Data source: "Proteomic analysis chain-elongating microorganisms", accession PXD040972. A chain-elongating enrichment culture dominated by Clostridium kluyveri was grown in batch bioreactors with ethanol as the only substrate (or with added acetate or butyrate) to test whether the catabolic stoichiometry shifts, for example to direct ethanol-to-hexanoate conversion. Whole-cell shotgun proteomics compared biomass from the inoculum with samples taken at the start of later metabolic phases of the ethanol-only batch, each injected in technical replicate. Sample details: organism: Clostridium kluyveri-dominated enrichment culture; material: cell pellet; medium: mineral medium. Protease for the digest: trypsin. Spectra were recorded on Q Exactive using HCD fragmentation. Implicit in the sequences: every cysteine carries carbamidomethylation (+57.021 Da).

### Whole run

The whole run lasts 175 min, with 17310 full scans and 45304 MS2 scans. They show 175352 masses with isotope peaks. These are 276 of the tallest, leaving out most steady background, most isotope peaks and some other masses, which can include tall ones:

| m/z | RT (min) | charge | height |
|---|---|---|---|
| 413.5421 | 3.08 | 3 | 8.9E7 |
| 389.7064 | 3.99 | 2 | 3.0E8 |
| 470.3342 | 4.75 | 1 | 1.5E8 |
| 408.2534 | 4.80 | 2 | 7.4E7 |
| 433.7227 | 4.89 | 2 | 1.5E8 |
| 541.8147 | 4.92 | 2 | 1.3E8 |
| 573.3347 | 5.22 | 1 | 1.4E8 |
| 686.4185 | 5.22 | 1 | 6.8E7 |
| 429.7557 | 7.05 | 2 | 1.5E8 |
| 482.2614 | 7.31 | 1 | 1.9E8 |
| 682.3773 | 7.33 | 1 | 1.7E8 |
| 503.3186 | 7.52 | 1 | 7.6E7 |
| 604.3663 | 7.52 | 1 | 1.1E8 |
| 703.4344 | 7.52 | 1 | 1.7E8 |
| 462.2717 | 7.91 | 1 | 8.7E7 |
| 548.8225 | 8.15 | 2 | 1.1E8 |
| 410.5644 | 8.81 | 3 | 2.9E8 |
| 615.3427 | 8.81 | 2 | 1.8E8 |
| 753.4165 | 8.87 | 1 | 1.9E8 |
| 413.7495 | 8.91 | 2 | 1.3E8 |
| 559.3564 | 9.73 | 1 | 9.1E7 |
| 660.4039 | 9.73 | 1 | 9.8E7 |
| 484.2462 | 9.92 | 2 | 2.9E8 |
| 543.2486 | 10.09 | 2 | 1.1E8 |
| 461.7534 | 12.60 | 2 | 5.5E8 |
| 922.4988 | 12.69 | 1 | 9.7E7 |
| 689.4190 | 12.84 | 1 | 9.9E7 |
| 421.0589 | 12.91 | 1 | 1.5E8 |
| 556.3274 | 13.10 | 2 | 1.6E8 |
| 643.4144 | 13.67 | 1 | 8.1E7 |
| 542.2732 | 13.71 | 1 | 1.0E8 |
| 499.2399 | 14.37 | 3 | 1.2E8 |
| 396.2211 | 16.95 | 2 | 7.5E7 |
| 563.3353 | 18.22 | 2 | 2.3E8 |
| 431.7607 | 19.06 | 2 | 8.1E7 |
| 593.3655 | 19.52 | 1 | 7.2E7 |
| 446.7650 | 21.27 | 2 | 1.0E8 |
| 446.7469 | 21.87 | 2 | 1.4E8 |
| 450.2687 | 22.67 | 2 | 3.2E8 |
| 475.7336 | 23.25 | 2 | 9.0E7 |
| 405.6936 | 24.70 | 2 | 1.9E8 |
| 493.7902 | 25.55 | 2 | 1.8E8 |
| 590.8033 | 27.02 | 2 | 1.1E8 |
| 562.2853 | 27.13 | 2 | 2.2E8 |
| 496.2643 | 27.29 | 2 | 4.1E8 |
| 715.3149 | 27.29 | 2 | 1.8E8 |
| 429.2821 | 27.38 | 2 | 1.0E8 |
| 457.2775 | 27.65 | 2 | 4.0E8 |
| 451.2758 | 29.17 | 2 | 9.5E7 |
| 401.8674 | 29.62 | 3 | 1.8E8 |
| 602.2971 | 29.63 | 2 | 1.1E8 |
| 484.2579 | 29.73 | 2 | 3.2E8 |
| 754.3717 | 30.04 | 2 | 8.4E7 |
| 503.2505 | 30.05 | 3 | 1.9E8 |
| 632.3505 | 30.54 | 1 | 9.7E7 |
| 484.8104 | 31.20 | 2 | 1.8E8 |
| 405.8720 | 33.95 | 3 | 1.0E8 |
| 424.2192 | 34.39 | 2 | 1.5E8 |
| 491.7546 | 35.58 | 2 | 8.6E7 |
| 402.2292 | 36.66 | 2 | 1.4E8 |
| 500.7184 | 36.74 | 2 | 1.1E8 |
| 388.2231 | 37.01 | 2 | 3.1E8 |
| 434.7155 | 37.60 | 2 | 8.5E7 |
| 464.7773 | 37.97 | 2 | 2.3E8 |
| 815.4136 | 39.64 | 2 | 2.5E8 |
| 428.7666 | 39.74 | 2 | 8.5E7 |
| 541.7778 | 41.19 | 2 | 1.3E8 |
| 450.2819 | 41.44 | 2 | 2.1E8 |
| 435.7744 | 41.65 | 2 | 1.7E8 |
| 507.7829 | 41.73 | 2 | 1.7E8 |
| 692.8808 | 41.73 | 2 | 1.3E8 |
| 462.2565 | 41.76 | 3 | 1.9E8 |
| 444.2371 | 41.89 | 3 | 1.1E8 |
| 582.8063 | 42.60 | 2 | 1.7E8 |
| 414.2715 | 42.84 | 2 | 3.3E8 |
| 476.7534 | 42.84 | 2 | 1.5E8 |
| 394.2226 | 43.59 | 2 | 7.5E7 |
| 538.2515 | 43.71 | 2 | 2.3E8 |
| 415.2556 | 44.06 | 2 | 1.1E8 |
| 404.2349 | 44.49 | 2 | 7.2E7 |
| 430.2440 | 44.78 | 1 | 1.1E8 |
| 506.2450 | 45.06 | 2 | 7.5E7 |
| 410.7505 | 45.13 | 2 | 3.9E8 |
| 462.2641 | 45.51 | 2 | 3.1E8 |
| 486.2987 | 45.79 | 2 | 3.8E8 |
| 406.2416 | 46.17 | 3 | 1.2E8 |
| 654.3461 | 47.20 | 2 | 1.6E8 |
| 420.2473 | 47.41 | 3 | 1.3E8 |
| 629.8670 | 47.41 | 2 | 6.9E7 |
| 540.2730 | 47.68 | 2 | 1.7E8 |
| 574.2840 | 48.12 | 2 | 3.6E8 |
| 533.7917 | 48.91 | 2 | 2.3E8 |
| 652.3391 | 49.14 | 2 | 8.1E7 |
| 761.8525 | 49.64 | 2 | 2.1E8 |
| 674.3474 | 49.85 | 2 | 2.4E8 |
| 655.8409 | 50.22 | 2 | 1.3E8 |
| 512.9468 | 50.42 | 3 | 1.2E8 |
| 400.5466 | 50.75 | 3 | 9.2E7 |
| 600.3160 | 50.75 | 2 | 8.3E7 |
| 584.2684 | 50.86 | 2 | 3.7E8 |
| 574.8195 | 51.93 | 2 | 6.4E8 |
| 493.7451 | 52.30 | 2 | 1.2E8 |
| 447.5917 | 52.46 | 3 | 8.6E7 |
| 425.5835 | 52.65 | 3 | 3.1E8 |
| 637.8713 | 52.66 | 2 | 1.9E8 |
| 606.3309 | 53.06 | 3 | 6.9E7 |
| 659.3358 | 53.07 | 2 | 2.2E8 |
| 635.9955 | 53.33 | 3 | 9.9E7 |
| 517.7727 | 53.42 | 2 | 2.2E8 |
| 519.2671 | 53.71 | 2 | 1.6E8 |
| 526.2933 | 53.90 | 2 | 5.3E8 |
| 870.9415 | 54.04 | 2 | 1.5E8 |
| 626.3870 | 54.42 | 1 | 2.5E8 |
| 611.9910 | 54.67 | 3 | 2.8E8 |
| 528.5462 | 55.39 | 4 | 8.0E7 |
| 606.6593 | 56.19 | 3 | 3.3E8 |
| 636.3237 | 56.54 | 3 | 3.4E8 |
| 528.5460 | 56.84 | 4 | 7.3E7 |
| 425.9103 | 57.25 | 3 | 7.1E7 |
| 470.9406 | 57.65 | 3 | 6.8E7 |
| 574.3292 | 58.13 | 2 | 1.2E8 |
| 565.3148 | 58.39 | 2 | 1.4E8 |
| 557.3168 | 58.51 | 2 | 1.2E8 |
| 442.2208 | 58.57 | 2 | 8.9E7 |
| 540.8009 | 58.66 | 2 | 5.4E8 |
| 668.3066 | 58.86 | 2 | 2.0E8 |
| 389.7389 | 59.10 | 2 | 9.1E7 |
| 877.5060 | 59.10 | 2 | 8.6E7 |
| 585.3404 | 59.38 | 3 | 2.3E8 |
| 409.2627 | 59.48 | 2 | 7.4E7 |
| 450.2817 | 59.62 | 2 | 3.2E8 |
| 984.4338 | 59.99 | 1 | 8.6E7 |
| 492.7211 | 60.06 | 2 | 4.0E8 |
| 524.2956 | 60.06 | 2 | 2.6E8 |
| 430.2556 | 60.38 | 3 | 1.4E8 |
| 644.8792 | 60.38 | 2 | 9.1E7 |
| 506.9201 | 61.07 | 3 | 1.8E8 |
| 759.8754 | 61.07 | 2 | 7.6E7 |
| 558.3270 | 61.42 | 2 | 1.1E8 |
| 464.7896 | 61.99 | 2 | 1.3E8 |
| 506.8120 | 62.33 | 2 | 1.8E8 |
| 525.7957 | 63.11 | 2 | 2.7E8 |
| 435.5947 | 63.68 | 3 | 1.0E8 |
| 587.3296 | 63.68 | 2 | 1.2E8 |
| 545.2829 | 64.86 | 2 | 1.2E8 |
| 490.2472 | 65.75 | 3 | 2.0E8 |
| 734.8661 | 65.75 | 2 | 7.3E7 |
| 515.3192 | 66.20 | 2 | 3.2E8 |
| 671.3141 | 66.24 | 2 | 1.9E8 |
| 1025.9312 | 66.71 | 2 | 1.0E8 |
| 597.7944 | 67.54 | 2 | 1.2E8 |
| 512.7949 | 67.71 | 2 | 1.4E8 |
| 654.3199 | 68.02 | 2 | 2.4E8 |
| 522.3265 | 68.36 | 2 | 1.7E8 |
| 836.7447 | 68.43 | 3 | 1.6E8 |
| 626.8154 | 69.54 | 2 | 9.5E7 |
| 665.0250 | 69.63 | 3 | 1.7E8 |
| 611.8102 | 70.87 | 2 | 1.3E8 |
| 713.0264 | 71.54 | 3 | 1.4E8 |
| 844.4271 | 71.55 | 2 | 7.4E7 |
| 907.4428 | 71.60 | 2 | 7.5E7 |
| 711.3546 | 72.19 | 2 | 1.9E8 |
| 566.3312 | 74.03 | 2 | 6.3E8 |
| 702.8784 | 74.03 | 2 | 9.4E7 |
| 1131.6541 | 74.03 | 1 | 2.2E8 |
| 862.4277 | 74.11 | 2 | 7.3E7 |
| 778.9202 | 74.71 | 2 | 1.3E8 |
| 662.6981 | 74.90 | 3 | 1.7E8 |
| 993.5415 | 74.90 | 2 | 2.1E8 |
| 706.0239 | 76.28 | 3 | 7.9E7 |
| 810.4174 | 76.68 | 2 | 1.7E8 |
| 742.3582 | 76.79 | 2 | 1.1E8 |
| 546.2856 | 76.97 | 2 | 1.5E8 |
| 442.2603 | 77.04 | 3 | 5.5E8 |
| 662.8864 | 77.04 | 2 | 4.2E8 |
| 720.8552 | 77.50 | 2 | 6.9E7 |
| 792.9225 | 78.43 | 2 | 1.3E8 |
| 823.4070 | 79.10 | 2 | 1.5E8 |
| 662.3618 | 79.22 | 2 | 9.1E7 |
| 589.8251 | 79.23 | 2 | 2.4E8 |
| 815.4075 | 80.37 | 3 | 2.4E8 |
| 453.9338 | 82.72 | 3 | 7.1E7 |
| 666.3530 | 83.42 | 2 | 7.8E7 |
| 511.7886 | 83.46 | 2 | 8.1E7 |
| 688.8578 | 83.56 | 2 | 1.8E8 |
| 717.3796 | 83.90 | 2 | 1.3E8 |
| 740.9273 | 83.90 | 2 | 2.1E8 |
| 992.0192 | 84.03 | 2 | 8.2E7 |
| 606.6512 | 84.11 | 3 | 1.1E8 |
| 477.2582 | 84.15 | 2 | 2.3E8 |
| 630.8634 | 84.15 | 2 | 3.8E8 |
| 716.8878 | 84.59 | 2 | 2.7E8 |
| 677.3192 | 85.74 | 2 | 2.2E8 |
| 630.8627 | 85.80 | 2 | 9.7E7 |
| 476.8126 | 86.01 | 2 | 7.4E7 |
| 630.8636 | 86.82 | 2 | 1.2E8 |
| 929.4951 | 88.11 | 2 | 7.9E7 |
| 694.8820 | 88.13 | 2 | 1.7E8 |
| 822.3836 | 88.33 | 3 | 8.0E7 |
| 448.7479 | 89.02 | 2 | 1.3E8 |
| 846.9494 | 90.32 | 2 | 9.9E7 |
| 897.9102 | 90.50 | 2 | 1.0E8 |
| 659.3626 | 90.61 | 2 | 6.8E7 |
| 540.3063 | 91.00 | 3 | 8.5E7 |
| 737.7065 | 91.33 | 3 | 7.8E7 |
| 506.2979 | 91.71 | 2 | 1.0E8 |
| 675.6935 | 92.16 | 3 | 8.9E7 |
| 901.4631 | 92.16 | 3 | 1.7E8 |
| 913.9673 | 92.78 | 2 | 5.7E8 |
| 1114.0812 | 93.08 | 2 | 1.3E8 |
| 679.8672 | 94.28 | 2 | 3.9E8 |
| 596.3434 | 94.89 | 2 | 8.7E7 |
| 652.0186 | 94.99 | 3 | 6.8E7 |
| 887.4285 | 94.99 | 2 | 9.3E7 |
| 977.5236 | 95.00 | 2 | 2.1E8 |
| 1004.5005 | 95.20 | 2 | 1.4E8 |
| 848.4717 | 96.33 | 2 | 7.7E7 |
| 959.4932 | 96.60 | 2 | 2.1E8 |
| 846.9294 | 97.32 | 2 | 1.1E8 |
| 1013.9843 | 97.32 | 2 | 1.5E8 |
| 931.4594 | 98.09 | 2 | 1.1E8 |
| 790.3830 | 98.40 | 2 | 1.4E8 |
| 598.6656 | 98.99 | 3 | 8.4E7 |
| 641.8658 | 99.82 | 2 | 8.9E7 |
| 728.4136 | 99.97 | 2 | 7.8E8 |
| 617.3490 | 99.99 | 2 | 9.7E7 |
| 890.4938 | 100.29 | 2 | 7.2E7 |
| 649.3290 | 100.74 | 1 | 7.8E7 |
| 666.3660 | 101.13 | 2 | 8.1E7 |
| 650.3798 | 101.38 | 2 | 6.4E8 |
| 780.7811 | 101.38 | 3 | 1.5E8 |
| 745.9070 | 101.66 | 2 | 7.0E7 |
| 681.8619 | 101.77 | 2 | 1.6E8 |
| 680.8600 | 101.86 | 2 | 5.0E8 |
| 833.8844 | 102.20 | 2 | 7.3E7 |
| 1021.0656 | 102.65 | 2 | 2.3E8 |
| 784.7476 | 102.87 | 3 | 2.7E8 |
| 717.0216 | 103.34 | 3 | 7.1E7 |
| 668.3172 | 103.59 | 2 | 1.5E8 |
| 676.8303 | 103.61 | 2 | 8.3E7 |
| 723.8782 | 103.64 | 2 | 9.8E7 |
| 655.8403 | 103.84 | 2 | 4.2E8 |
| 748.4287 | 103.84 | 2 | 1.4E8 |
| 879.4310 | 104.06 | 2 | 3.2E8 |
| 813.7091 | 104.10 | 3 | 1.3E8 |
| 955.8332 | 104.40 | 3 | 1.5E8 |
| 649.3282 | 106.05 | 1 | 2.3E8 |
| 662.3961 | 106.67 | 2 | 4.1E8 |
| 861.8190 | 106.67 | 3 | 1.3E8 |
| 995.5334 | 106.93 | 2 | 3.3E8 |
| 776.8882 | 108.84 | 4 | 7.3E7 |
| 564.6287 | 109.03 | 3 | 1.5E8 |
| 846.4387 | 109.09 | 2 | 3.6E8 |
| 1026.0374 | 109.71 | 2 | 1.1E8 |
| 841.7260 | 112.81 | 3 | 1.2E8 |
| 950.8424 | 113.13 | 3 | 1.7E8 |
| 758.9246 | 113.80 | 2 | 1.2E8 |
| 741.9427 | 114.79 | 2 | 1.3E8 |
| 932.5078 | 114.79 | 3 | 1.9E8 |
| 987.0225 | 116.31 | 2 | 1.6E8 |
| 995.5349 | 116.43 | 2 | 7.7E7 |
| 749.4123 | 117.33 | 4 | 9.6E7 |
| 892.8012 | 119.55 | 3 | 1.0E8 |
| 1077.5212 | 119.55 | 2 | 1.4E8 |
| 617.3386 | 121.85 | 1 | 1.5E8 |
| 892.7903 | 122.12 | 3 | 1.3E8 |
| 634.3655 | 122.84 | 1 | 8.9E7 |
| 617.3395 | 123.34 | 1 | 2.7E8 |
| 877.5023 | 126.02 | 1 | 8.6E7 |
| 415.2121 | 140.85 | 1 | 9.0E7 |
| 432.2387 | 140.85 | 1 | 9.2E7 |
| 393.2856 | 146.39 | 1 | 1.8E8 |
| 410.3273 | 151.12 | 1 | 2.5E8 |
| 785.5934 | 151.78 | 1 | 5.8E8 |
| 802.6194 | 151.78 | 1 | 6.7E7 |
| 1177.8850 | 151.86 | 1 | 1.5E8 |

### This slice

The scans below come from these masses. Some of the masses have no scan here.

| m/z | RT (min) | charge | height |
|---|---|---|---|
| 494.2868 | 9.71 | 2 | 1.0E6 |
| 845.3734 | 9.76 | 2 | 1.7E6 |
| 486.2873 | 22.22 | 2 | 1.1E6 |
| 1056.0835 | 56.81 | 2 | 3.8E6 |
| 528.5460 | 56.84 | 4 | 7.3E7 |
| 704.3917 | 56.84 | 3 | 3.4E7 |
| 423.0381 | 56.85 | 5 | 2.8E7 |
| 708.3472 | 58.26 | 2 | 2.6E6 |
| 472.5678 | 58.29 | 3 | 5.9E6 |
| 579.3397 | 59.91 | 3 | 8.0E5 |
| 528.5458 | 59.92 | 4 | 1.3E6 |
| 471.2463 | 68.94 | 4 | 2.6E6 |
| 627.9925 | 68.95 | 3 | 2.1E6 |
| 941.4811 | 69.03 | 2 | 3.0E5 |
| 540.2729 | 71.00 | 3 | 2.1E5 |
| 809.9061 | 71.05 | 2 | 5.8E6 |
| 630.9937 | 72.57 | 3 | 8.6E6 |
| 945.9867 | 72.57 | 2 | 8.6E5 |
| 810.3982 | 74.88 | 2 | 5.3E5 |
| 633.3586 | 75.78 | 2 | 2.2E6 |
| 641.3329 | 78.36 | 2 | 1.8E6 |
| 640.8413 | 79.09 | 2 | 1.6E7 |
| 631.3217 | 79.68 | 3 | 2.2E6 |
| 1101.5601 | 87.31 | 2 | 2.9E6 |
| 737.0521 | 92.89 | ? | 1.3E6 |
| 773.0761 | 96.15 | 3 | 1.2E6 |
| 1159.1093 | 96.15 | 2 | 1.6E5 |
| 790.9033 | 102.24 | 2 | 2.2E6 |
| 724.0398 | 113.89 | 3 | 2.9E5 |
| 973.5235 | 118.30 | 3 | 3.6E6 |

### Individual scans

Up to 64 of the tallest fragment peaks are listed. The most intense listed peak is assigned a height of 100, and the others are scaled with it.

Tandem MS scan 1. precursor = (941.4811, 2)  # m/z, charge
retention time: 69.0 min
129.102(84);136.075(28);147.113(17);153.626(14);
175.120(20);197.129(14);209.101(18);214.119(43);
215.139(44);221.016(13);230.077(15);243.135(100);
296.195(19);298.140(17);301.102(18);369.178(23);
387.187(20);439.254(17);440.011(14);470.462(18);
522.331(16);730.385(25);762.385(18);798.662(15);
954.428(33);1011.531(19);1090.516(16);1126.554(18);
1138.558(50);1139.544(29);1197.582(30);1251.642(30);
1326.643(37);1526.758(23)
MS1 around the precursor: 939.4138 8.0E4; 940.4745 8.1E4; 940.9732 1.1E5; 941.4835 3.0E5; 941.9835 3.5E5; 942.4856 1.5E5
Fragment ions: b2 (243.135), y1-H2O (129.102), a2 (215.139), y11 (1326.643), y10 (1197.582), y13 (1526.758), y8 (1011.531), y9 (1126.554), y1 (147.113), b4-H2O (439.254)
Rank 1: LEITVEADKFNESMKK, fairly high, 90%

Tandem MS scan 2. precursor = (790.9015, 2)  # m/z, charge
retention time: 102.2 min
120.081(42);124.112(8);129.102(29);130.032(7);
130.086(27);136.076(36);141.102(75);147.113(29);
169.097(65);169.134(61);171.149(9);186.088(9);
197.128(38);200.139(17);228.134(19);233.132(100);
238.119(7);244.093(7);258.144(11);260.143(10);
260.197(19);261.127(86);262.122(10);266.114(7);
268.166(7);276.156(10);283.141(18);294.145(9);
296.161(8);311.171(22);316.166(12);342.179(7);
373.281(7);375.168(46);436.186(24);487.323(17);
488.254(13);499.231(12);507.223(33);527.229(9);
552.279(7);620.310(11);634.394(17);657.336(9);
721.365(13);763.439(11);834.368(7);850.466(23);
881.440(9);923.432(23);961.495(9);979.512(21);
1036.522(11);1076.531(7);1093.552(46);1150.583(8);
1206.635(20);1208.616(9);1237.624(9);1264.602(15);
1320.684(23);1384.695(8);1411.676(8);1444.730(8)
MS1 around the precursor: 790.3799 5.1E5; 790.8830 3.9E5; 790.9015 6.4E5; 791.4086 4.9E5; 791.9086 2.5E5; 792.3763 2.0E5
Fragment ions: a2 (233.132), b2 (261.127), y9 (1093.552), b3 (375.168), Imm-F (120.081), b2-CH4SO (197.128), y1-H2O (129.102), y1 (147.113), y1-NH3 (130.086), y7 (850.466), y11 (1320.684), b3-CH4SO (311.171), y8 (979.512), y10 (1206.635), y2 (260.197), int. LN (228.134), y4 (487.323), y5 (634.394), int. LN-CO (200.139), b4 (488.254), y6 (763.439), y8-H2O (961.495), int. NE (244.093), y3 (373.281), int. NLN (342.179), y9-NH3 (1076.531)
Rank 1: M[Oxidation]LNLNESEFNLLK, high, 99%

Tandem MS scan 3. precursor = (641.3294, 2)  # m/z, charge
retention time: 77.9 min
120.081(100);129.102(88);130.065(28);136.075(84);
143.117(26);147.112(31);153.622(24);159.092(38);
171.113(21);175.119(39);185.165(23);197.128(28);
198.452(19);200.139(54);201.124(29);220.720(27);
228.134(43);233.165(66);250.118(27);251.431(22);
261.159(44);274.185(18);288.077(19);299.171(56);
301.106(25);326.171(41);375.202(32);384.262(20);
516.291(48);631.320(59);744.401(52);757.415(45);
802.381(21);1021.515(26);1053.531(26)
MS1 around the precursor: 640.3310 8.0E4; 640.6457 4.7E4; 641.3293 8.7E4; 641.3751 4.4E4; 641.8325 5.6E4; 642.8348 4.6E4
Fragment ions: Imm-F (120.081), Imm-Y (136.075), a2 (233.165), y6 (631.320), int. QV-CO (200.139), y7 (744.401), y5 (516.291), b2 (261.159), int. QV (228.134), y1 (175.119), b3 (375.202), y9 (1021.515)
Rank 1: LFNYLN[Deamidated]QVGGR, high, 98%

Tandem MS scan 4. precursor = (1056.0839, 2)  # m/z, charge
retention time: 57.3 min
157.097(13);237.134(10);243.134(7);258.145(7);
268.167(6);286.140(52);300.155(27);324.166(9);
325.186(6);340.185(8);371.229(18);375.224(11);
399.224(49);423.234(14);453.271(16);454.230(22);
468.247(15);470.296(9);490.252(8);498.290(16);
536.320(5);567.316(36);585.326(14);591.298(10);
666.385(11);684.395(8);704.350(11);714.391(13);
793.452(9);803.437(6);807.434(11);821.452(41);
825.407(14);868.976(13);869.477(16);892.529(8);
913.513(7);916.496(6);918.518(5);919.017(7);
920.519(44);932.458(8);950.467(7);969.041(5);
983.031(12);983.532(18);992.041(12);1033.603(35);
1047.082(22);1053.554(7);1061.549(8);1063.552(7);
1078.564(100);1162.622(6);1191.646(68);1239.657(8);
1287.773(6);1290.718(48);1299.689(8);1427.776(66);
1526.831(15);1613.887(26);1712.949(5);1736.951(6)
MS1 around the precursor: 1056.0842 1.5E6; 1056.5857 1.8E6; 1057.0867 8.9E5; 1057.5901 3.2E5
Fragment ions: y9 (1078.564), y10 (1191.646), y12 (1427.776), b3 (286.140), b4 (399.224), y11 (1290.718), b9 (920.519), b8 (821.452), b6-H2O (567.316), b10 (1033.603), int. GEL (300.155), y14 (1613.887), prec-H2O^2+ (1047.082), a4 (371.229), b18^2+ M+1 (983.532), b16^2+ M+1 (869.477), b5 (498.290), y13 (1526.831), b6 (585.326), int. VSVH (423.234), y7 (825.407), b2 (157.097), y12^2+ (714.391), b16^2+ (868.976), b18^2+ (983.031), b7-H2O (666.385), int. PRPHTD (704.350), y3 (375.224), y14^2+ (807.434), y5 (591.298), int. VH (237.134), int. SVH (324.166), a8 (793.452), a5 (470.296), y4 (490.252), a9 (892.529), b7 (684.395), int. EL (243.134), a3 (258.145), y16^2+ (913.513), b17^2+ M+1 (919.017), b8-H2O (803.437), b16 (1736.951), y15 (1712.949), b17^2+ (918.518), y17-H2O^2+ (969.041)
Rank 1: VGELVSVHVIPRPHTDVEK, high, 99%

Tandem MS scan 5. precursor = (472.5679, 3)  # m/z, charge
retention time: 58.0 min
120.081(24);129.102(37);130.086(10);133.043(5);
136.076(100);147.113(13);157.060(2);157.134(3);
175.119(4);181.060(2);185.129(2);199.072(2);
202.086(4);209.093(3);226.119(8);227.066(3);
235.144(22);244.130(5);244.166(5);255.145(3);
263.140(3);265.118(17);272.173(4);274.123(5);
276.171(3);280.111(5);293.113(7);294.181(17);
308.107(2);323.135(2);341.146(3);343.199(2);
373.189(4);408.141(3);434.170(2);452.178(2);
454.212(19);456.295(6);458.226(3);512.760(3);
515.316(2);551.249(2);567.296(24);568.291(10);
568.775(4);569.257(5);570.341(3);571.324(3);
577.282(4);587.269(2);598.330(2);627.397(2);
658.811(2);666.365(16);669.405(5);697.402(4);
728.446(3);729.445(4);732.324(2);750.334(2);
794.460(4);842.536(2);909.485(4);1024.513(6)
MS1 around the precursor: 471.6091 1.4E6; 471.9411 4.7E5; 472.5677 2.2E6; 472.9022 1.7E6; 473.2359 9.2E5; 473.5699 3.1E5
Fragment ions: Imm-Y (136.076), y1-H2O (129.102), y4 (567.296), Imm-F (120.081), a2 (235.144), y3 (454.212), int. YE-CO (265.118), y2 (294.181), y5 (666.365), y1 (147.113), y1-NH3 (130.086), int. YE (293.113), y8 (1024.513), int. CF-CO (280.111), Imm-C(cam) (133.043), int. DK (244.130), int. LC (274.123), y6 (794.460), y9^2+ (577.282), int. VLC (373.189), y7 (909.485), b2 (263.140), int. DDKV (458.226), int. YED (408.141), y8^2+ (512.760), y2-H2O (276.171), int. CF (308.107), y10^2+ (658.811), b6 (750.334), int. DKV (343.199), b6-H2O (732.324)
Rank 1: VYEDDKVLCFK, high, 99%

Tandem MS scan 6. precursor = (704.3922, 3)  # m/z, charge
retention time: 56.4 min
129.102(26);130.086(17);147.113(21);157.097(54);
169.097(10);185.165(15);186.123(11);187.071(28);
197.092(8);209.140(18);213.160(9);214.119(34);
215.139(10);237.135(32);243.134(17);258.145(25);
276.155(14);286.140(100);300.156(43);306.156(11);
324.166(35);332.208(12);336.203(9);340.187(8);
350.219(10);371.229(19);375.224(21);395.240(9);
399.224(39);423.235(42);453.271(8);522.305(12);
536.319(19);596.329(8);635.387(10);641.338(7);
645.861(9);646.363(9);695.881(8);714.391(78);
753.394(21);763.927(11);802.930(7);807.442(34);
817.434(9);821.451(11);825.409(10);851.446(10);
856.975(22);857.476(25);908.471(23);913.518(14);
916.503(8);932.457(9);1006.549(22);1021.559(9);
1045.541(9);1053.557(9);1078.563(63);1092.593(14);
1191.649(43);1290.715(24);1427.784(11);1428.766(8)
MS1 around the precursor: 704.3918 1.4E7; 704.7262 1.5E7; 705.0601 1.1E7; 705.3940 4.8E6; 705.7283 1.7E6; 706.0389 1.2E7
The same neutral mass as scan 4, at another charge. Recurring here: that scan's y7, y9, y10, y11, y12, y12^2+, y14^2+ and y16^2+.
Fragment ions: b3 (286.140), y12^2+ (714.391), y9 (1078.563), b2 (157.097), int. GEL (300.156), y10 (1191.649), int. VSVH (423.235), b4 (399.224), int. SVH (324.166), y14^2+ (807.442), int. VH (237.135), int. GE (187.071), a2 (129.102), a3 (258.145), y15^2+ M+1 (857.476), y11 (1290.715), y15^2+ (856.975), y18^2+ (1006.549), y1 (147.113), y3 (375.224), a4 (371.229), int. VH-CO (209.140), int. EL (243.134), y1-NH3 (130.086), int. LV-CO (185.165), y16^2+ (913.518), y2 (276.155), int. SVH-H2O (306.156), y12 (1427.784), y13^2+ (763.927), b8 (821.451), int. HVI (350.219), int. EL-CO (215.139), y7 (825.409), int. VHV (336.203), y11^2+ M+1 (646.363), y11^2+ (645.861), int. LV (213.160), y10^2+ (596.329)
Rank 1: VGELVSVHVIPRPHTDVEK, high, 99%

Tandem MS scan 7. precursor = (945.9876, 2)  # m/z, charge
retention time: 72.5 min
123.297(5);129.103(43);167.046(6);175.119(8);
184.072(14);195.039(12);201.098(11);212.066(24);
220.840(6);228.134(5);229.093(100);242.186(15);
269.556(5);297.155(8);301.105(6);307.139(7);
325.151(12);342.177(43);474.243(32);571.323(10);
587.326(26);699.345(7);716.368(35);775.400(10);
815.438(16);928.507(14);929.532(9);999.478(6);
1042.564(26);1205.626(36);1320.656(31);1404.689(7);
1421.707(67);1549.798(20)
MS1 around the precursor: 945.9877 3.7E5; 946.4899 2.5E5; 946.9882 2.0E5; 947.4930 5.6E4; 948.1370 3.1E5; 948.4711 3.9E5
Fragment ions: b2 (229.093), y13 (1421.707), b3 (342.177), y11 (1205.626), y7 (716.368), y5 (474.243), y12 (1320.656), y6 (587.326), y10 (1042.564), b2-NH3 (212.066), y14 (1549.798), y8 (815.438), int. LK (242.186), b3-NH3 (325.151), a2 (201.098), y14^2+ (775.400), b5 (571.323), y1 (175.119), y7-NH3 (699.345), int. NL (228.134)
Rank 1: NNLKTDYNLVELGGANR, high, 99%

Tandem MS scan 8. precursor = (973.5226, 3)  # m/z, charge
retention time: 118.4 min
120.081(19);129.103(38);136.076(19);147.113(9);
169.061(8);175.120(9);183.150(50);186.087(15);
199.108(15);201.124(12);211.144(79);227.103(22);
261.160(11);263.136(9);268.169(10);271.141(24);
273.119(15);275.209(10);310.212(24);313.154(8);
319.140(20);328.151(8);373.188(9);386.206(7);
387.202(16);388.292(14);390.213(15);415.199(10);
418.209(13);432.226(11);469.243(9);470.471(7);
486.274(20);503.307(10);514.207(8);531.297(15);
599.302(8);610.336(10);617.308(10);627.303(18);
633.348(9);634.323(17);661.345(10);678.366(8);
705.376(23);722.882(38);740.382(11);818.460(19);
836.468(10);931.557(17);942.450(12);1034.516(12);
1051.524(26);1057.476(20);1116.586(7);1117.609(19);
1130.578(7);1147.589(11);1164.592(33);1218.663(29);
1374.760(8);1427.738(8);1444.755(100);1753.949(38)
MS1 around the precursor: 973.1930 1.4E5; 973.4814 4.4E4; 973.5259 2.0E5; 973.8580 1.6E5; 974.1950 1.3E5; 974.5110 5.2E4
Fragment ions: y13 (1444.755), int. IP (211.144), int. IP-CO (183.150), y13^2+ (722.882), a2 (129.103), y16 (1753.949), b11 (1164.592), y11 (1218.663), b10 (1051.524), b3 (271.141), int. PLV (310.212), y6 (705.376), int. PE (227.103), int. GNF (319.140), Imm-F (120.081), y10 (1117.609), y7 (818.460), int. PETGEL (627.303), y8 (931.557), b5 (531.297), int. GQ (186.087), a4 (390.213), int. SGQ (273.119), int. PE-CO (199.108), y3 (388.292), b4 (418.209), int. IS (201.124), int. FL (261.160), b11-NH3 (1147.589), int. GNFL (432.226), b6-NH3 (661.345), y2 (275.209), y1 (147.113), y13-NH3 (1427.738), b6 (678.366), int. PET (328.151), b13 (1374.760), int. SGQI (386.206)
Rank 1: VGNFLFTSGQIPLVPETGELISDDIKK with an M+1 precursor, high, 99%

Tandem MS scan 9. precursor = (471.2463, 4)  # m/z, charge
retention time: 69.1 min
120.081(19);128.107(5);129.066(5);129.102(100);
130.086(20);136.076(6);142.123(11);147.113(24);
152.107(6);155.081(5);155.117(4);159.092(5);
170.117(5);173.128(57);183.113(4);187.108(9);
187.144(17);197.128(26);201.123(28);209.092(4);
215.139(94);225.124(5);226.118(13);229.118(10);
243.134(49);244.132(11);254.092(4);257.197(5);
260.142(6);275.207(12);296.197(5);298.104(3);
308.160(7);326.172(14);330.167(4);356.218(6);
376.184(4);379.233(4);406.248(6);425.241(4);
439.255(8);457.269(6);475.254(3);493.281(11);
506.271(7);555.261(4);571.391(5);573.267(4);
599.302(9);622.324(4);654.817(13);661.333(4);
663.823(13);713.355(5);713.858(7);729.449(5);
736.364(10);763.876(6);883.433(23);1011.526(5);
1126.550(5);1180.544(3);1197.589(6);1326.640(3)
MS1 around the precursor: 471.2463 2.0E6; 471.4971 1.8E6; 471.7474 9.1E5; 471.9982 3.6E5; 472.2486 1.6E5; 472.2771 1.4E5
Same neutral mass as scan 1, at another charge and at about the same time. The peaks in common include scan 1's b2, y1, y8, y9, y10 and y11.
Fragment ions: y1-H2O (129.102), a2 (215.139), int. TV-CO (173.128), b2 (243.134), int. TV (201.123), y1 (147.113), y7 (883.433), y1-NH3 (130.086), Imm-F (120.081), y11-H2O^2+ (654.817), y11^2+ (663.823), y2 (275.207), y4 (493.281), int. DK (244.132), y6 (736.364), int. VE (229.118), y10^2+ (599.302), b4-H2O (439.255), y8^2+ (506.271), y12^2+ M+1 (713.858), y13^2+ (763.876), b4 (457.269), y10 (1197.589), b3 (356.218), int. MK (260.142), y3 (406.248), y8 (1011.526), y9 (1126.550), y12^2+ (713.355), y2-H2O (257.197), b2-H2O (225.124), y9^3+ (376.184), y9-NH3^2+ (555.261), int. TV-H2O (183.113), int. TVE (330.167), y5 (622.324), y11 (1326.640)
Rank 1: LEITVEADKFNESMKK, high, 99%

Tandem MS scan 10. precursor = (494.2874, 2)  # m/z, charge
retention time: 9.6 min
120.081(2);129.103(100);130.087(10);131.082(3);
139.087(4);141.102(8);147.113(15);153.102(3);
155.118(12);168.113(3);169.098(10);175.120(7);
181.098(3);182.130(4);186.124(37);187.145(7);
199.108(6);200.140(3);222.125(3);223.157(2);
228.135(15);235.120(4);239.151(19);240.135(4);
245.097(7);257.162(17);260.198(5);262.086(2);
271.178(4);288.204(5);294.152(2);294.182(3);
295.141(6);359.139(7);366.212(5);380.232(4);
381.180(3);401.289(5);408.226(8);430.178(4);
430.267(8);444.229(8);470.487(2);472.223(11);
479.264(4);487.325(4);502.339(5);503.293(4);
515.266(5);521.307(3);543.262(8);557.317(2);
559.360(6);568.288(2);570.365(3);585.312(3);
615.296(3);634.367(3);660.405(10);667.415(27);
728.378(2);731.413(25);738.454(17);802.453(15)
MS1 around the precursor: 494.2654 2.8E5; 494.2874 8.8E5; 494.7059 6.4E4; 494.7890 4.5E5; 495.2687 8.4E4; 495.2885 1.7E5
Fragment ions: y1-H2O (129.103), b2 (186.124), y6-CH4SO (667.415), y6 (731.413), b3-H2O (239.151), b3 (257.162), y7-CH4SO (738.454), y7 (802.453), y1 (147.113), int. PM[Oxidation]NI (472.223), y1-NH3 (130.087), b2-NH3 (169.098), int. KAPM[Oxidation] (444.229), int. PM[Oxidation]N (359.139), y6^2+ (366.212), y2 (260.198), b3-NH3 (240.135), int. APM[Oxidation]N (430.178), y4 (487.325), y5-CH4SO (570.365), int. PM[Oxidation]NII (585.312), b2-H2O (168.113), y5 (634.367), b6 (615.296), b7 (728.378)
Rank 1: GKAPM[Oxidation]NIIK, high, 99%

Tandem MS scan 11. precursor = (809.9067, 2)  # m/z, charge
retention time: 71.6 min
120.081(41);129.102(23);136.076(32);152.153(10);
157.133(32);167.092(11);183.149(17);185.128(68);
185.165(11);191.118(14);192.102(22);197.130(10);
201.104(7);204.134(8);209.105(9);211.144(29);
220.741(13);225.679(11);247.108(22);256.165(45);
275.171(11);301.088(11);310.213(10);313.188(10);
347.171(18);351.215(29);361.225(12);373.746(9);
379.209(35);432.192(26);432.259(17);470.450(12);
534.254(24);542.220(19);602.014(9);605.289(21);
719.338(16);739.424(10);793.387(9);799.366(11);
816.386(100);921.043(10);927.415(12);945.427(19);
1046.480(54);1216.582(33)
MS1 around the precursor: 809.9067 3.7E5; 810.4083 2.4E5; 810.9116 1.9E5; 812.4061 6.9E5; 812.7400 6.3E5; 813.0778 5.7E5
Fragment ions: y9 (816.386), b2 (185.128), y11 (1046.480), b3 (256.165), Imm-F (120.081), y13 (1216.582), a2 (157.133), y6 (534.254), y1-H2O (129.102), y7 (605.289), int. PNAGSD (542.220), y10 (945.427), int. AAFG (347.171), y8 (719.338), y10-H2O (927.415), y3 (275.171), y9-NH3 (799.366), y2 (204.134)
Rank 1: IAAFGLTEPNAGSDAGK, high, 99%

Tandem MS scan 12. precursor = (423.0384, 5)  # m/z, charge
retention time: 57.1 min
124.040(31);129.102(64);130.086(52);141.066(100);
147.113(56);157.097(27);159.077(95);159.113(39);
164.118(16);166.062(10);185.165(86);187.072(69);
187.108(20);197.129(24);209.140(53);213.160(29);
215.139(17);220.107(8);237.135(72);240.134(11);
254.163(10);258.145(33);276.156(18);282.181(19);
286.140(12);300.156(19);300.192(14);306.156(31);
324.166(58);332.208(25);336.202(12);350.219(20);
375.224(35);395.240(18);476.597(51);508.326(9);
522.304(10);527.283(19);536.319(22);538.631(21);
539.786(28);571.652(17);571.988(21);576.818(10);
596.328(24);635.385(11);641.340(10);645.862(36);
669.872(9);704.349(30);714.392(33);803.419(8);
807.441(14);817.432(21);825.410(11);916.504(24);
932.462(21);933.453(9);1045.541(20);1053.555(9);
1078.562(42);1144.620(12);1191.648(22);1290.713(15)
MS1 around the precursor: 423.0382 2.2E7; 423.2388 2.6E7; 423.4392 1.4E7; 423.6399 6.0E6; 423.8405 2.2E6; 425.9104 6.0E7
The same neutral mass as scan 6, at another charge. The peaks in common include that scan's y7, y9, y10, y10^2+, y11, y11^2+, y12^2+ and y14^2+.
Fragment ions: a2 (129.102), int. SVH (324.166), y1 (147.113), y1-NH3 (130.086), y12^3+ (476.597), y9 (1078.562), y11^2+ (645.862), y3 (375.224), a3 (258.145), y12^2+ (714.392), int. SVH-H2O (306.156), int. PRPHTD (704.349), y9^2+ (539.786), b2 (157.097), y10^2+ (596.328), y10 (1191.648), y15^3+ M+1 (571.988), y14^3+ (538.631), int. HVI (350.219), int. GEL (300.156), int. LVS-H2O (282.181), y2 (276.156), y15^3+ (571.652), y11 (1290.713), y14^2+ (807.441), int. LVS (300.192), int. VHV (336.202), b3 (286.140), y7 (825.410)
Rank 1: VGELVSVHVIPRPHTDVEK, low, 50%; else VGEVISVHVIPRPHTDVEK, low, 50%

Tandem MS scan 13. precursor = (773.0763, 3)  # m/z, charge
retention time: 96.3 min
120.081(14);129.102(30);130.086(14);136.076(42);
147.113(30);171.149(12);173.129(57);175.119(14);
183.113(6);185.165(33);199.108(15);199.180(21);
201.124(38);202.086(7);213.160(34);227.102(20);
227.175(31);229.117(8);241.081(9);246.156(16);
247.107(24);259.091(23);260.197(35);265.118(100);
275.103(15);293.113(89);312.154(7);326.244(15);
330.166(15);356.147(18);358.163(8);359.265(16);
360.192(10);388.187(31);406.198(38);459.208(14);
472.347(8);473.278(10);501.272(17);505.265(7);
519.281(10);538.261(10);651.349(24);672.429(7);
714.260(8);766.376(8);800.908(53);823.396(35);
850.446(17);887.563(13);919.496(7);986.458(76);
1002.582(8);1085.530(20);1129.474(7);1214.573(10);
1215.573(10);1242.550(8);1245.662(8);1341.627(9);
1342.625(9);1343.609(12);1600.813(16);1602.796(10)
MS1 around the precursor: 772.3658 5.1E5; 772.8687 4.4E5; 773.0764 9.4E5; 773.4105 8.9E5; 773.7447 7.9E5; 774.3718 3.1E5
Fragment ions: a2 (265.118), b2 (293.113), y14^2+ (800.908), Imm-Y (136.076), b3 (406.198), y2 (260.197), b14^2+ (823.396), int. IV (213.160), int. IV-CO (185.165), int. II (227.175), b3-H2O (388.187), y1-H2O (129.102), y1 (147.113), int. EE (259.091), int. II-CO (199.180), int. PE (227.102), int. PEE (356.147), y15^2+ (850.446), b4-H2O (501.272), y14 (1600.813), y3 (359.265), int. PE-CO (199.108), int. IIV (326.244), b2-H2O (275.103), y1-NH3 (130.086), y8 (887.563), b4 (519.281), int. EE-H2O (241.081), y9 (1002.582), int. PEENED (714.260), y11 (1245.662), y4 (472.347), y6 (672.429)
Rank 1: EYIIVVPEENEDSKEAIVLK, high, 99%

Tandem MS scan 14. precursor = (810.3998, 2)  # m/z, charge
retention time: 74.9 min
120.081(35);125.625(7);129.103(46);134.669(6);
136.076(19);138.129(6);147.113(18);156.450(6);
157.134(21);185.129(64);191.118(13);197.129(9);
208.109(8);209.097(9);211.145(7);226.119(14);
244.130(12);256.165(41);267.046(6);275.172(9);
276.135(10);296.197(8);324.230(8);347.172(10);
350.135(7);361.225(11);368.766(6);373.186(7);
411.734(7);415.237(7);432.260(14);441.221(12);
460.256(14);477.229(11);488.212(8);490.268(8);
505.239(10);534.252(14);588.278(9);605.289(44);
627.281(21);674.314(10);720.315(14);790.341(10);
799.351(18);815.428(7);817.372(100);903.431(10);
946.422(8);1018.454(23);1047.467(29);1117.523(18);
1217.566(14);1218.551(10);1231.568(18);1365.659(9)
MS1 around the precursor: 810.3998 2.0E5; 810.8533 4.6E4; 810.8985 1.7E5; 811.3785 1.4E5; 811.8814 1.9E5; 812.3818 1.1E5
Compared with scan 11, this peptide measures about 0.99 Da heavier. Recurring here: scan 11's b2, b3, y3, y6 and y7. Moved by the same mass: that scan's y8 to 720.315, y9 to 817.372, y10 to 946.422, y11 to 1047.467, y13 to 1217.566.
Fragment ions: y9 (817.372), b2 (185.129), y1-H2O (129.103), y7 (605.289), b3 (256.165), Imm-F (120.081), y11 (1047.467), a2 (157.134), y9-H2O (799.351), y1 (147.113), y6 (534.252), a5 (432.260), y8 (720.315), y13 (1217.566), b5 (460.256), y5 (477.229), int. AFG (276.135), int. AAFG (347.172), y14-NH3^2+ (674.314), y3 (275.172), y10 (946.422)
Rank 1: IAAFGLTEPN[Deamidated]AGSDAGK, high, 99%

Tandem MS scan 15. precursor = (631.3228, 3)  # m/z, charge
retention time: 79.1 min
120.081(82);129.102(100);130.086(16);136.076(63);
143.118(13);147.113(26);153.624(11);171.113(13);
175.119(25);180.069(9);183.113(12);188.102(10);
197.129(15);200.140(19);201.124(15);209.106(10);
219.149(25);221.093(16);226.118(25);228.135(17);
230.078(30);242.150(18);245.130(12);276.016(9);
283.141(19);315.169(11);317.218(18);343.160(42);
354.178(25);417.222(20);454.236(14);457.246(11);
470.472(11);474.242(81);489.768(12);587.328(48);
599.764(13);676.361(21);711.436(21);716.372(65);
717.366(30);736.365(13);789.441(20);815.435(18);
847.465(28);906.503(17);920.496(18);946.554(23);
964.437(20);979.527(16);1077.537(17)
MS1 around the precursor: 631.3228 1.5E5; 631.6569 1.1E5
Compared with scan 7, the neutral mass is about 0.99 Da heavier. The peaks in common include that scan's y1, y5, y6, y7 and y8. Shifted by that mass: that scan's b2 to 230.078, b3 to 343.160.
Fragment ions: y5 (474.242), y7 (716.372), Imm-Y (136.076), y6 (587.328), b3 (343.160), b2 (230.078), y1 (175.119), b8 (964.437), y4 (417.222), y8 (815.435), b9 (1077.537), int. LGG (228.135), b4-NH3 (454.236), a3 (315.169)
Rank 1: N[Deamidated]NLKTDYNLVELGGANR, low, 60%; else NN[Deamidated]LKTDYNLVELGGANR, low, 40%

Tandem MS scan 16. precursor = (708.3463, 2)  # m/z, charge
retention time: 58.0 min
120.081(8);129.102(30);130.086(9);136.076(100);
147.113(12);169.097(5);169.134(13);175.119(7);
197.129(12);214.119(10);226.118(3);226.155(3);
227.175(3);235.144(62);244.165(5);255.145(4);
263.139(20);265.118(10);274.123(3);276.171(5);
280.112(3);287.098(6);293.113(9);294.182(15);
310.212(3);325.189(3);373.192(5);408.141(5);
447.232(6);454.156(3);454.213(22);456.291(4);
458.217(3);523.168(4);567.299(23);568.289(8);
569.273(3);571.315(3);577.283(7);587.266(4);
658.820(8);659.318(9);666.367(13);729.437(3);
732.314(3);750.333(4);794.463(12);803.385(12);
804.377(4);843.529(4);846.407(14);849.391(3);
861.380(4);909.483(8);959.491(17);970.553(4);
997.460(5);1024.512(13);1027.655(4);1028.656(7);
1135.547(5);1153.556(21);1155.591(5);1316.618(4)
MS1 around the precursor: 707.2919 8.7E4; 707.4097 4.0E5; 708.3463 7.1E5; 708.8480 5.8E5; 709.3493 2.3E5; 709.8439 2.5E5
The same neutral mass as scan 5, in a different charge state and at about the same time. Recurring here: scan 5's y3, y4, y5, y6, y7, y8, y9^2+ and y10^2+.
Fragment ions: Imm-Y (136.076), a2 (235.144), y1-H2O (129.102), y4 (567.299), y3 (454.213), y9 (1153.556), b2 (263.139), y2 (294.182), y5 (666.367), y8 (1024.512), y1 (147.113), y6 (794.463), int. YE-CO (265.118), int. YE (293.113), y10^2+ M+1 (659.318), y1-NH3 (130.086), y10^2+ (658.820), y7 (909.483), Imm-F (120.081), y9^2+ (577.283), y9-H2O (1135.547), int. VLC (373.192), y2-H2O (276.171), int. YED (408.141), y10 (1316.618), int. YEDD (523.168), b6 (750.333), int. LC (274.123), b6-H2O (732.314), b7 (849.391)
Rank 1: VYEDDKVLCFK, high, 99%

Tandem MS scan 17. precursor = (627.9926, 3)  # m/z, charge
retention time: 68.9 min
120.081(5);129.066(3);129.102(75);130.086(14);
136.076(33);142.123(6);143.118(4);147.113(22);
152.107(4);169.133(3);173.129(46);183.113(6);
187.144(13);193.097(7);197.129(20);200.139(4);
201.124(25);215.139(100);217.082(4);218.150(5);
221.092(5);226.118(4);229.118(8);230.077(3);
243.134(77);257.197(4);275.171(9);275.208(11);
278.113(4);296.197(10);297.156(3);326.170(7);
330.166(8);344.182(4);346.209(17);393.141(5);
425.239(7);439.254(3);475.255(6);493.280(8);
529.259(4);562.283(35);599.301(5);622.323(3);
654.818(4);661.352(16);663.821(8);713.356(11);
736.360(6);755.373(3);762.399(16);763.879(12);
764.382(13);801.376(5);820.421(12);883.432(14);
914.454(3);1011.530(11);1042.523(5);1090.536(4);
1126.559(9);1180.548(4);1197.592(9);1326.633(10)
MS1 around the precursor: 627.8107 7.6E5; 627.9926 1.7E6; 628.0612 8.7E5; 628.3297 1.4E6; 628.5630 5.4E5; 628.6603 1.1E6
Same neutral mass as scan 9, at another charge and at about the same time. The peaks in common include that scan's y8, y9, y10, y10^2+, y11, y11^2+, y12^2+ and y13^2+.
Fragment ions: a2 (215.139), b2 (243.134), y1-H2O (129.102), int. TV-CO (173.129), int. TV (201.124), y1 (147.113), y7 (883.432), y1-NH3 (130.086), y13^2+ M+1 (764.382), y13^2+ (763.879), y14^2+ (820.421), y2 (275.208), y12^2+ (713.356), y8 (1011.530), y11 (1326.633), y10 (1197.592), y9 (1126.559), y11^2+ (663.821), y4 (493.280), int. TVE (330.166), int. VE (229.118), int. EIT-H2O (326.170), int. TV-H2O (183.113), y6 (736.360), y10^2+ (599.301), Imm-F (120.081), y11-H2O^2+ (654.818), int. ES (217.082), int. EIT (344.182), y2-H2O (257.197), y5 (622.323), b4-H2O (439.254), y13-NH3^2+ (755.373)
Rank 1: LEITVEADKFNESMKK, high, 99%

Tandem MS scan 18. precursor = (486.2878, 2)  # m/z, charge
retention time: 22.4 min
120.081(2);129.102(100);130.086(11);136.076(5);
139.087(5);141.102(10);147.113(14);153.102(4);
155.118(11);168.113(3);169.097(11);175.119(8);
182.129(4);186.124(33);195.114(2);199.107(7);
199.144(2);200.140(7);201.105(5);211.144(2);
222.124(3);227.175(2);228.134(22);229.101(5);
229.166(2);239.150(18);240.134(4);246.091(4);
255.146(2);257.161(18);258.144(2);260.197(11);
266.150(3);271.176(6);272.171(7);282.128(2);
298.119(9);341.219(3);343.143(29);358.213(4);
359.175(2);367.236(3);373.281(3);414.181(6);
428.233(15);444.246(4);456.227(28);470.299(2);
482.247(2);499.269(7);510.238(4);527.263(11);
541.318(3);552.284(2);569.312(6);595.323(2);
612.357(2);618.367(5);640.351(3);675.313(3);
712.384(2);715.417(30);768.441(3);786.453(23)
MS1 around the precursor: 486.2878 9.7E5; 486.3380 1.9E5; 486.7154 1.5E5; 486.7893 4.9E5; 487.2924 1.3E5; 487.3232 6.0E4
Relative to scan 10, the neutral mass is about 16.00 Da lighter. The peaks in common include that scan's b2, b3, y1 and y2. Moved by the same mass, divided by the ion's charge: scan 10's b7 to 712.384, y5 to 618.367, y6 to 715.417, y6^2+ to 358.213, y7 to 786.453.
Fragment ions: y1-H2O (129.102), b2 (186.124), y6 (715.417), int. PMN (343.143), int. PMNI (456.227), y7 (786.453), b3-H2O (239.150), b3 (257.161), int. KAPM (428.233), y1 (147.113), y2 (260.197), y1-NH3 (130.086), b2-NH3 (169.097), int. PMNII (569.312), int. APMN (414.181), y5 (618.367), y6^2+ (358.213), b3-NH3 (240.134), y3 (373.281), b2-H2O (168.113), int. NII (341.219), a3 (229.166), y4-NH3 (470.299), int. MNI (359.175), b7 (712.384)
Rank 1: GKAPMNIIK, high, 99%

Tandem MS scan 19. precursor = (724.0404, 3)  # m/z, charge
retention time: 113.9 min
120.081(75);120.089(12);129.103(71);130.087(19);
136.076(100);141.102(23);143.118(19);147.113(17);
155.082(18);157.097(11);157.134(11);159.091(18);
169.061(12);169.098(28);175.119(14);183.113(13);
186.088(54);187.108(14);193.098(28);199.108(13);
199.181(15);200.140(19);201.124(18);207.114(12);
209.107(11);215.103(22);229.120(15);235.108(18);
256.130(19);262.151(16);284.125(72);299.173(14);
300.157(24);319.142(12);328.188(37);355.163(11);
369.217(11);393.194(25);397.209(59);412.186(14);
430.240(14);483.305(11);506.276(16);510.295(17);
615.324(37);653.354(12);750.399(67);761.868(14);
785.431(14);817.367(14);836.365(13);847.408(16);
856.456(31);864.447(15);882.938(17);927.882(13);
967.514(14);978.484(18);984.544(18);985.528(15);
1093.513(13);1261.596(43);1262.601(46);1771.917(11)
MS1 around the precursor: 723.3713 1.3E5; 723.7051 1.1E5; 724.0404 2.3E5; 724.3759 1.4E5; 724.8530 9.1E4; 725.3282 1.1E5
Fragment ions: Imm-F (120.081), int. PGE (284.125), y6 (750.399), int. DLAP (397.209), y11 M+1 (1262.601), y11 (1261.596), b3 (328.188), y3 (393.194), int. DLA (300.157), b2 (215.103), y8 (978.484), int. PGELL (510.295), y2 (262.151), y4 (506.276), y7-NH3 (847.408), y7 (864.447), a2 (187.108), y1 (175.119), y9 (1093.513), y5 (653.354), int. APGE (355.163)
Rank 1: VDLAPGELLPADNNPFLMSR with an M+1 precursor, high, 99%

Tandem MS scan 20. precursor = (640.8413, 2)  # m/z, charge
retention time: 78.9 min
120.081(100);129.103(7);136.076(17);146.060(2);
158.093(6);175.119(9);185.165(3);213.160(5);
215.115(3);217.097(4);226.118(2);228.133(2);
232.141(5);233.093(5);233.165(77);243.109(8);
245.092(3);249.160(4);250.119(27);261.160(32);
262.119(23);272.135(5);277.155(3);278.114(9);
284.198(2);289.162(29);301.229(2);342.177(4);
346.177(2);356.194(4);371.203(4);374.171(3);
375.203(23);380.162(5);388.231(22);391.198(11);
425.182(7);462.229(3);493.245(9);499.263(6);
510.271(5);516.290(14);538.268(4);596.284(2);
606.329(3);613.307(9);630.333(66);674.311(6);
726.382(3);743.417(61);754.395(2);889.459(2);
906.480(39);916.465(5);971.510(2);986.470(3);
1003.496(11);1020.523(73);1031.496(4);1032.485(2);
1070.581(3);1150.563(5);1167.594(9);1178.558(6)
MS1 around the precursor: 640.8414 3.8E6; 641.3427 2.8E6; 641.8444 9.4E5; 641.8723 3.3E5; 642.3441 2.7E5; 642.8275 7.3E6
Against scan 3, this peptide measures about 0.98 Da lighter. The peaks in common include that scan's b2, b3, y1 and y5. Moved by the same mass: that scan's y6 to 630.333, y7 to 743.417, y9 to 1020.523.
Fragment ions: Imm-F (120.081), a2 (233.165), y9 (1020.523), y6 (630.333), y7 (743.417), y8 (906.480), b2 (261.160), y3 (289.162), int. NY-CO (250.119), int. FN (262.119), b3 (375.203), y4 (388.231), Imm-Y (136.076), y5 (516.290), y9-NH3 (1003.496), int. NYL (391.198), y1 (175.119), y6-NH3 (613.307), int. NY (278.114), y10 (1167.594), int. NQ (243.109), int. FNY (425.182), y1-NH3 (158.093), y5-NH3 (499.263), y2 (232.141), a4 (510.271), y3-NH3 (272.135), y10-NH3 (1150.563), int. NQV (342.177), int. YL-CO (249.160), b4 (538.268), int. LNQ (356.194), y4-NH3 (371.203), int. YL (277.155), y2-NH3 (215.115), int. LN (228.133), y8-NH3 (889.459)
Rank 1: LFNYLNQVGGR, high, 99%

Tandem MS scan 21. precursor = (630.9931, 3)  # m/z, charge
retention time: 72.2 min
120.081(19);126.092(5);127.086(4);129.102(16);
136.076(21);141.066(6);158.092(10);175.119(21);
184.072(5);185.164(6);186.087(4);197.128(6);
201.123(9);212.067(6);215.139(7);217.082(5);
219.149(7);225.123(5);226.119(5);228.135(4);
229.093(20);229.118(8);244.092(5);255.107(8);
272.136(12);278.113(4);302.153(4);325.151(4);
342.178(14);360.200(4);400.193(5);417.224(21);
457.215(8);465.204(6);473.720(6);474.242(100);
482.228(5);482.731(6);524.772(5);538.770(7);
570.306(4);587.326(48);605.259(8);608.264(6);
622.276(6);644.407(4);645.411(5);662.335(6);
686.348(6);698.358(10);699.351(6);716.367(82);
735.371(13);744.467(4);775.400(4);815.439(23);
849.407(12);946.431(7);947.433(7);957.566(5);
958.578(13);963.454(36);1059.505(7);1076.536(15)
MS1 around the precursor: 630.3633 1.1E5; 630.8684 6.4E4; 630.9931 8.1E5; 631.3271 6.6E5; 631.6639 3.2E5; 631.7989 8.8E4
Same neutral mass as scan 7, at another charge and at about the same time. The peaks in common include that scan's b2, b3, y1, y5, y6, y7, y8 and y14^2+.
Fragment ions: y5 (474.242), y7 (716.367), y6 (587.326), b8 (963.454), y8 (815.439), y1 (175.119), Imm-Y (136.076), y4 (417.224), b2 (229.093), b9 (1076.536), b3 (342.178), y2-NH3 (272.136), b7 (849.407), y1-NH3 (158.092), y7-H2O (698.358), int. VE-CO (201.123), int. VE (229.118), y5-NH3 (457.215), b9-NH3 (1059.505), b9^2+ (538.770), b8-NH3 M+1 (947.433), b8-NH3 (946.431), b8^2+ M+1 (482.731), b8-NH3^2+ (473.720), b2-NH3 (212.067), y7-NH3 (699.351), b6 (686.348), b8^2+ (482.228), int. TD (217.082), y4-NH3 (400.193), int. YN (278.113), y14^2+ (775.400), int. NL (228.135), int. AN (186.087), y3 (360.200), y6-NH3 (570.306), b3-NH3 (325.151)
Rank 1: NNLKTDYNLVELGGANR, high, 99%

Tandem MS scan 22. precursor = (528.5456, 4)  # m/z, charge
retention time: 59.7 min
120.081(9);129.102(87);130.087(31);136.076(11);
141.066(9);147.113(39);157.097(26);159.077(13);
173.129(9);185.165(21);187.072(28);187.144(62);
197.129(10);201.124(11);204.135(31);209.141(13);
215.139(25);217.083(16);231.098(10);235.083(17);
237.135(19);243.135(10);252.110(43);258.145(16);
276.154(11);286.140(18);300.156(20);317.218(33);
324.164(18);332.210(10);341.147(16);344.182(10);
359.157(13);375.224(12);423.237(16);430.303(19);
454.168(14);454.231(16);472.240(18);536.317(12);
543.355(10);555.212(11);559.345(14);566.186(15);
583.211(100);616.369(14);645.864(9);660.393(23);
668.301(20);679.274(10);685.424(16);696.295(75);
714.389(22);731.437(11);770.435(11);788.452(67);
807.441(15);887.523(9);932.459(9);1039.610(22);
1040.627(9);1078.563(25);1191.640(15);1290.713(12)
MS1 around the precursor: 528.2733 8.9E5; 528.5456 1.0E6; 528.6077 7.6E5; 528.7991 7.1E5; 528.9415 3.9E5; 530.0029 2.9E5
The same neutral mass as scan 4, in a different charge state, but 2 min later. The peaks in common include scan 4's b2, b3, y3, y9, y10, y11, y12^2+ and y14^2+.
Fragment ions: a2 (129.102), y1 (147.113), y1-NH3 (130.087), b2 (157.097), y9 (1078.563), y12^2+ (714.389), int. GEL (300.156), int. SVH (324.164), y4-H2O (472.240), b3 (286.140), int. VSVH (423.237), a3 (258.145), y14^2+ (807.441), y10 (1191.640), y11 (1290.713), y3 (375.224), y2 (276.154), y11^2+ (645.864)
Rank 1: VGELVSVHVIPRPHTDVEK, low, 50%; else VGEVISVHVIPRPHTDVEK, low, 45%
Likely also present: NHSDEIVGATEIIGK, 3+, precursor 528.27. Ions: y2 (204.135), b2 (252.110), y3 (317.218), y4 (430.303), b4 (454.168), y5 (559.345), b5 (583.211), y6 (660.393), b6 (696.295), y8 (788.452), y9 (887.523)

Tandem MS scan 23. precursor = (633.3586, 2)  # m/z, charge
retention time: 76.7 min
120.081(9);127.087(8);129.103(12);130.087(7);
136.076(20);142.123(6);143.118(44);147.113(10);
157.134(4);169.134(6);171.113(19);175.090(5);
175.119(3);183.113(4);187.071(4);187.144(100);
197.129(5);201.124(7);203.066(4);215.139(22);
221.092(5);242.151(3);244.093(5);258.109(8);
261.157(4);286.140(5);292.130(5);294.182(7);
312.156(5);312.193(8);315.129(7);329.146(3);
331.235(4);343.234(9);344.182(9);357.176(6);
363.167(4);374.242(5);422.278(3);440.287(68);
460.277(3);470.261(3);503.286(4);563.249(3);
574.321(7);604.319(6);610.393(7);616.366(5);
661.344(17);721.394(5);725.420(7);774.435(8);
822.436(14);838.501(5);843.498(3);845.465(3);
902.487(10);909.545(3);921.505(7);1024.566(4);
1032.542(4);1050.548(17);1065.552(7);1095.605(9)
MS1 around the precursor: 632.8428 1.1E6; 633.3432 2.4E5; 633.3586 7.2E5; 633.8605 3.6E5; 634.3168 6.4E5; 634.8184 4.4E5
Fragment ions: y4 (440.287), a2 (143.118), b2 (171.113), y1-H2O (129.103), y1 (147.113), y3 (343.234), y11 (1095.605), int. ADA (258.109), y6 (610.393), y7 (725.420), int. PPV (294.182), y1-NH3 (130.087), b4 (357.176), int. VAD (286.140), y8 (838.501), y10 (1024.566), b3 (242.151), y9 (909.545), y4-H2O (422.278)
Rank 1: AVADALDGLPPVK, high, 99%
Likely also present: SDGYNLIELGGK, 2+, precursor 633.32. Ions: b2 (203.066), y3 (261.157), y4 (374.242), y5 (503.286), y6 (616.366), y8 (843.498)

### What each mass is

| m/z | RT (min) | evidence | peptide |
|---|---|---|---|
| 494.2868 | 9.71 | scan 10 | GKAPM[Oxidation]NIIK |
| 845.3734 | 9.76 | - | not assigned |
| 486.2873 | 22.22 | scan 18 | GKAPMNIIK |
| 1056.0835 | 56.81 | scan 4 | VGELVSVHVIPRPHTDVEK |
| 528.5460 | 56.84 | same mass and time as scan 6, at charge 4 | VGELVSVHVIPRPHTDVEK |
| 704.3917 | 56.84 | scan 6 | VGELVSVHVIPRPHTDVEK |
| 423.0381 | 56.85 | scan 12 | VGELVSVHVIPRPHTDVEK (uncertain) |
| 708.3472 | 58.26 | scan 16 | VYEDDKVLCFK |
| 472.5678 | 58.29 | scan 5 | VYEDDKVLCFK |
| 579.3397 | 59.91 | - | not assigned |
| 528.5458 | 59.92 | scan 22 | VGELVSVHVIPRPHTDVEK (uncertain) |
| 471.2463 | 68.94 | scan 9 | LEITVEADKFNESMKK |
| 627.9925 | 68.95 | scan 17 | LEITVEADKFNESMKK |
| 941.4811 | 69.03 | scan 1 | LEITVEADKFNESMKK |
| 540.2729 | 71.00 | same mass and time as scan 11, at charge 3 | IAAFGLTEPNAGSDAGK |
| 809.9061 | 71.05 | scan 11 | IAAFGLTEPNAGSDAGK |
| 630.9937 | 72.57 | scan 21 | NNLKTDYNLVELGGANR |
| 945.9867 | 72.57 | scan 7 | NNLKTDYNLVELGGANR |
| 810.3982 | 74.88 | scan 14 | IAAFGLTEPN[Deamidated]AGSDAGK |
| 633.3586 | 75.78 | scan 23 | AVADALDGLPPVK |
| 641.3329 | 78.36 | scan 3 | LFNYLN[Deamidated]QVGGR |
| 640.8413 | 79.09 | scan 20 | LFNYLNQVGGR |
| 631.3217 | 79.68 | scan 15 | N[Deamidated]NLKTDYNLVELGGANR (site uncertain) |
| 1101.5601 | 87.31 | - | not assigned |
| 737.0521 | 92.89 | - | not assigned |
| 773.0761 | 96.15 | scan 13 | EYIIVVPEENEDSKEAIVLK |
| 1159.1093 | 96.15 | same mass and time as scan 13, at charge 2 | EYIIVVPEENEDSKEAIVLK |
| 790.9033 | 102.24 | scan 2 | M[Oxidation]LNLNESEFNLLK |
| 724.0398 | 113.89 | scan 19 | VDLAPGELLPADNNPFLMSR with an M+1 precursor |
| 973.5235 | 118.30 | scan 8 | VGNFLFTSGQIPLVPETGELISDDIKK with an M+1 precursor |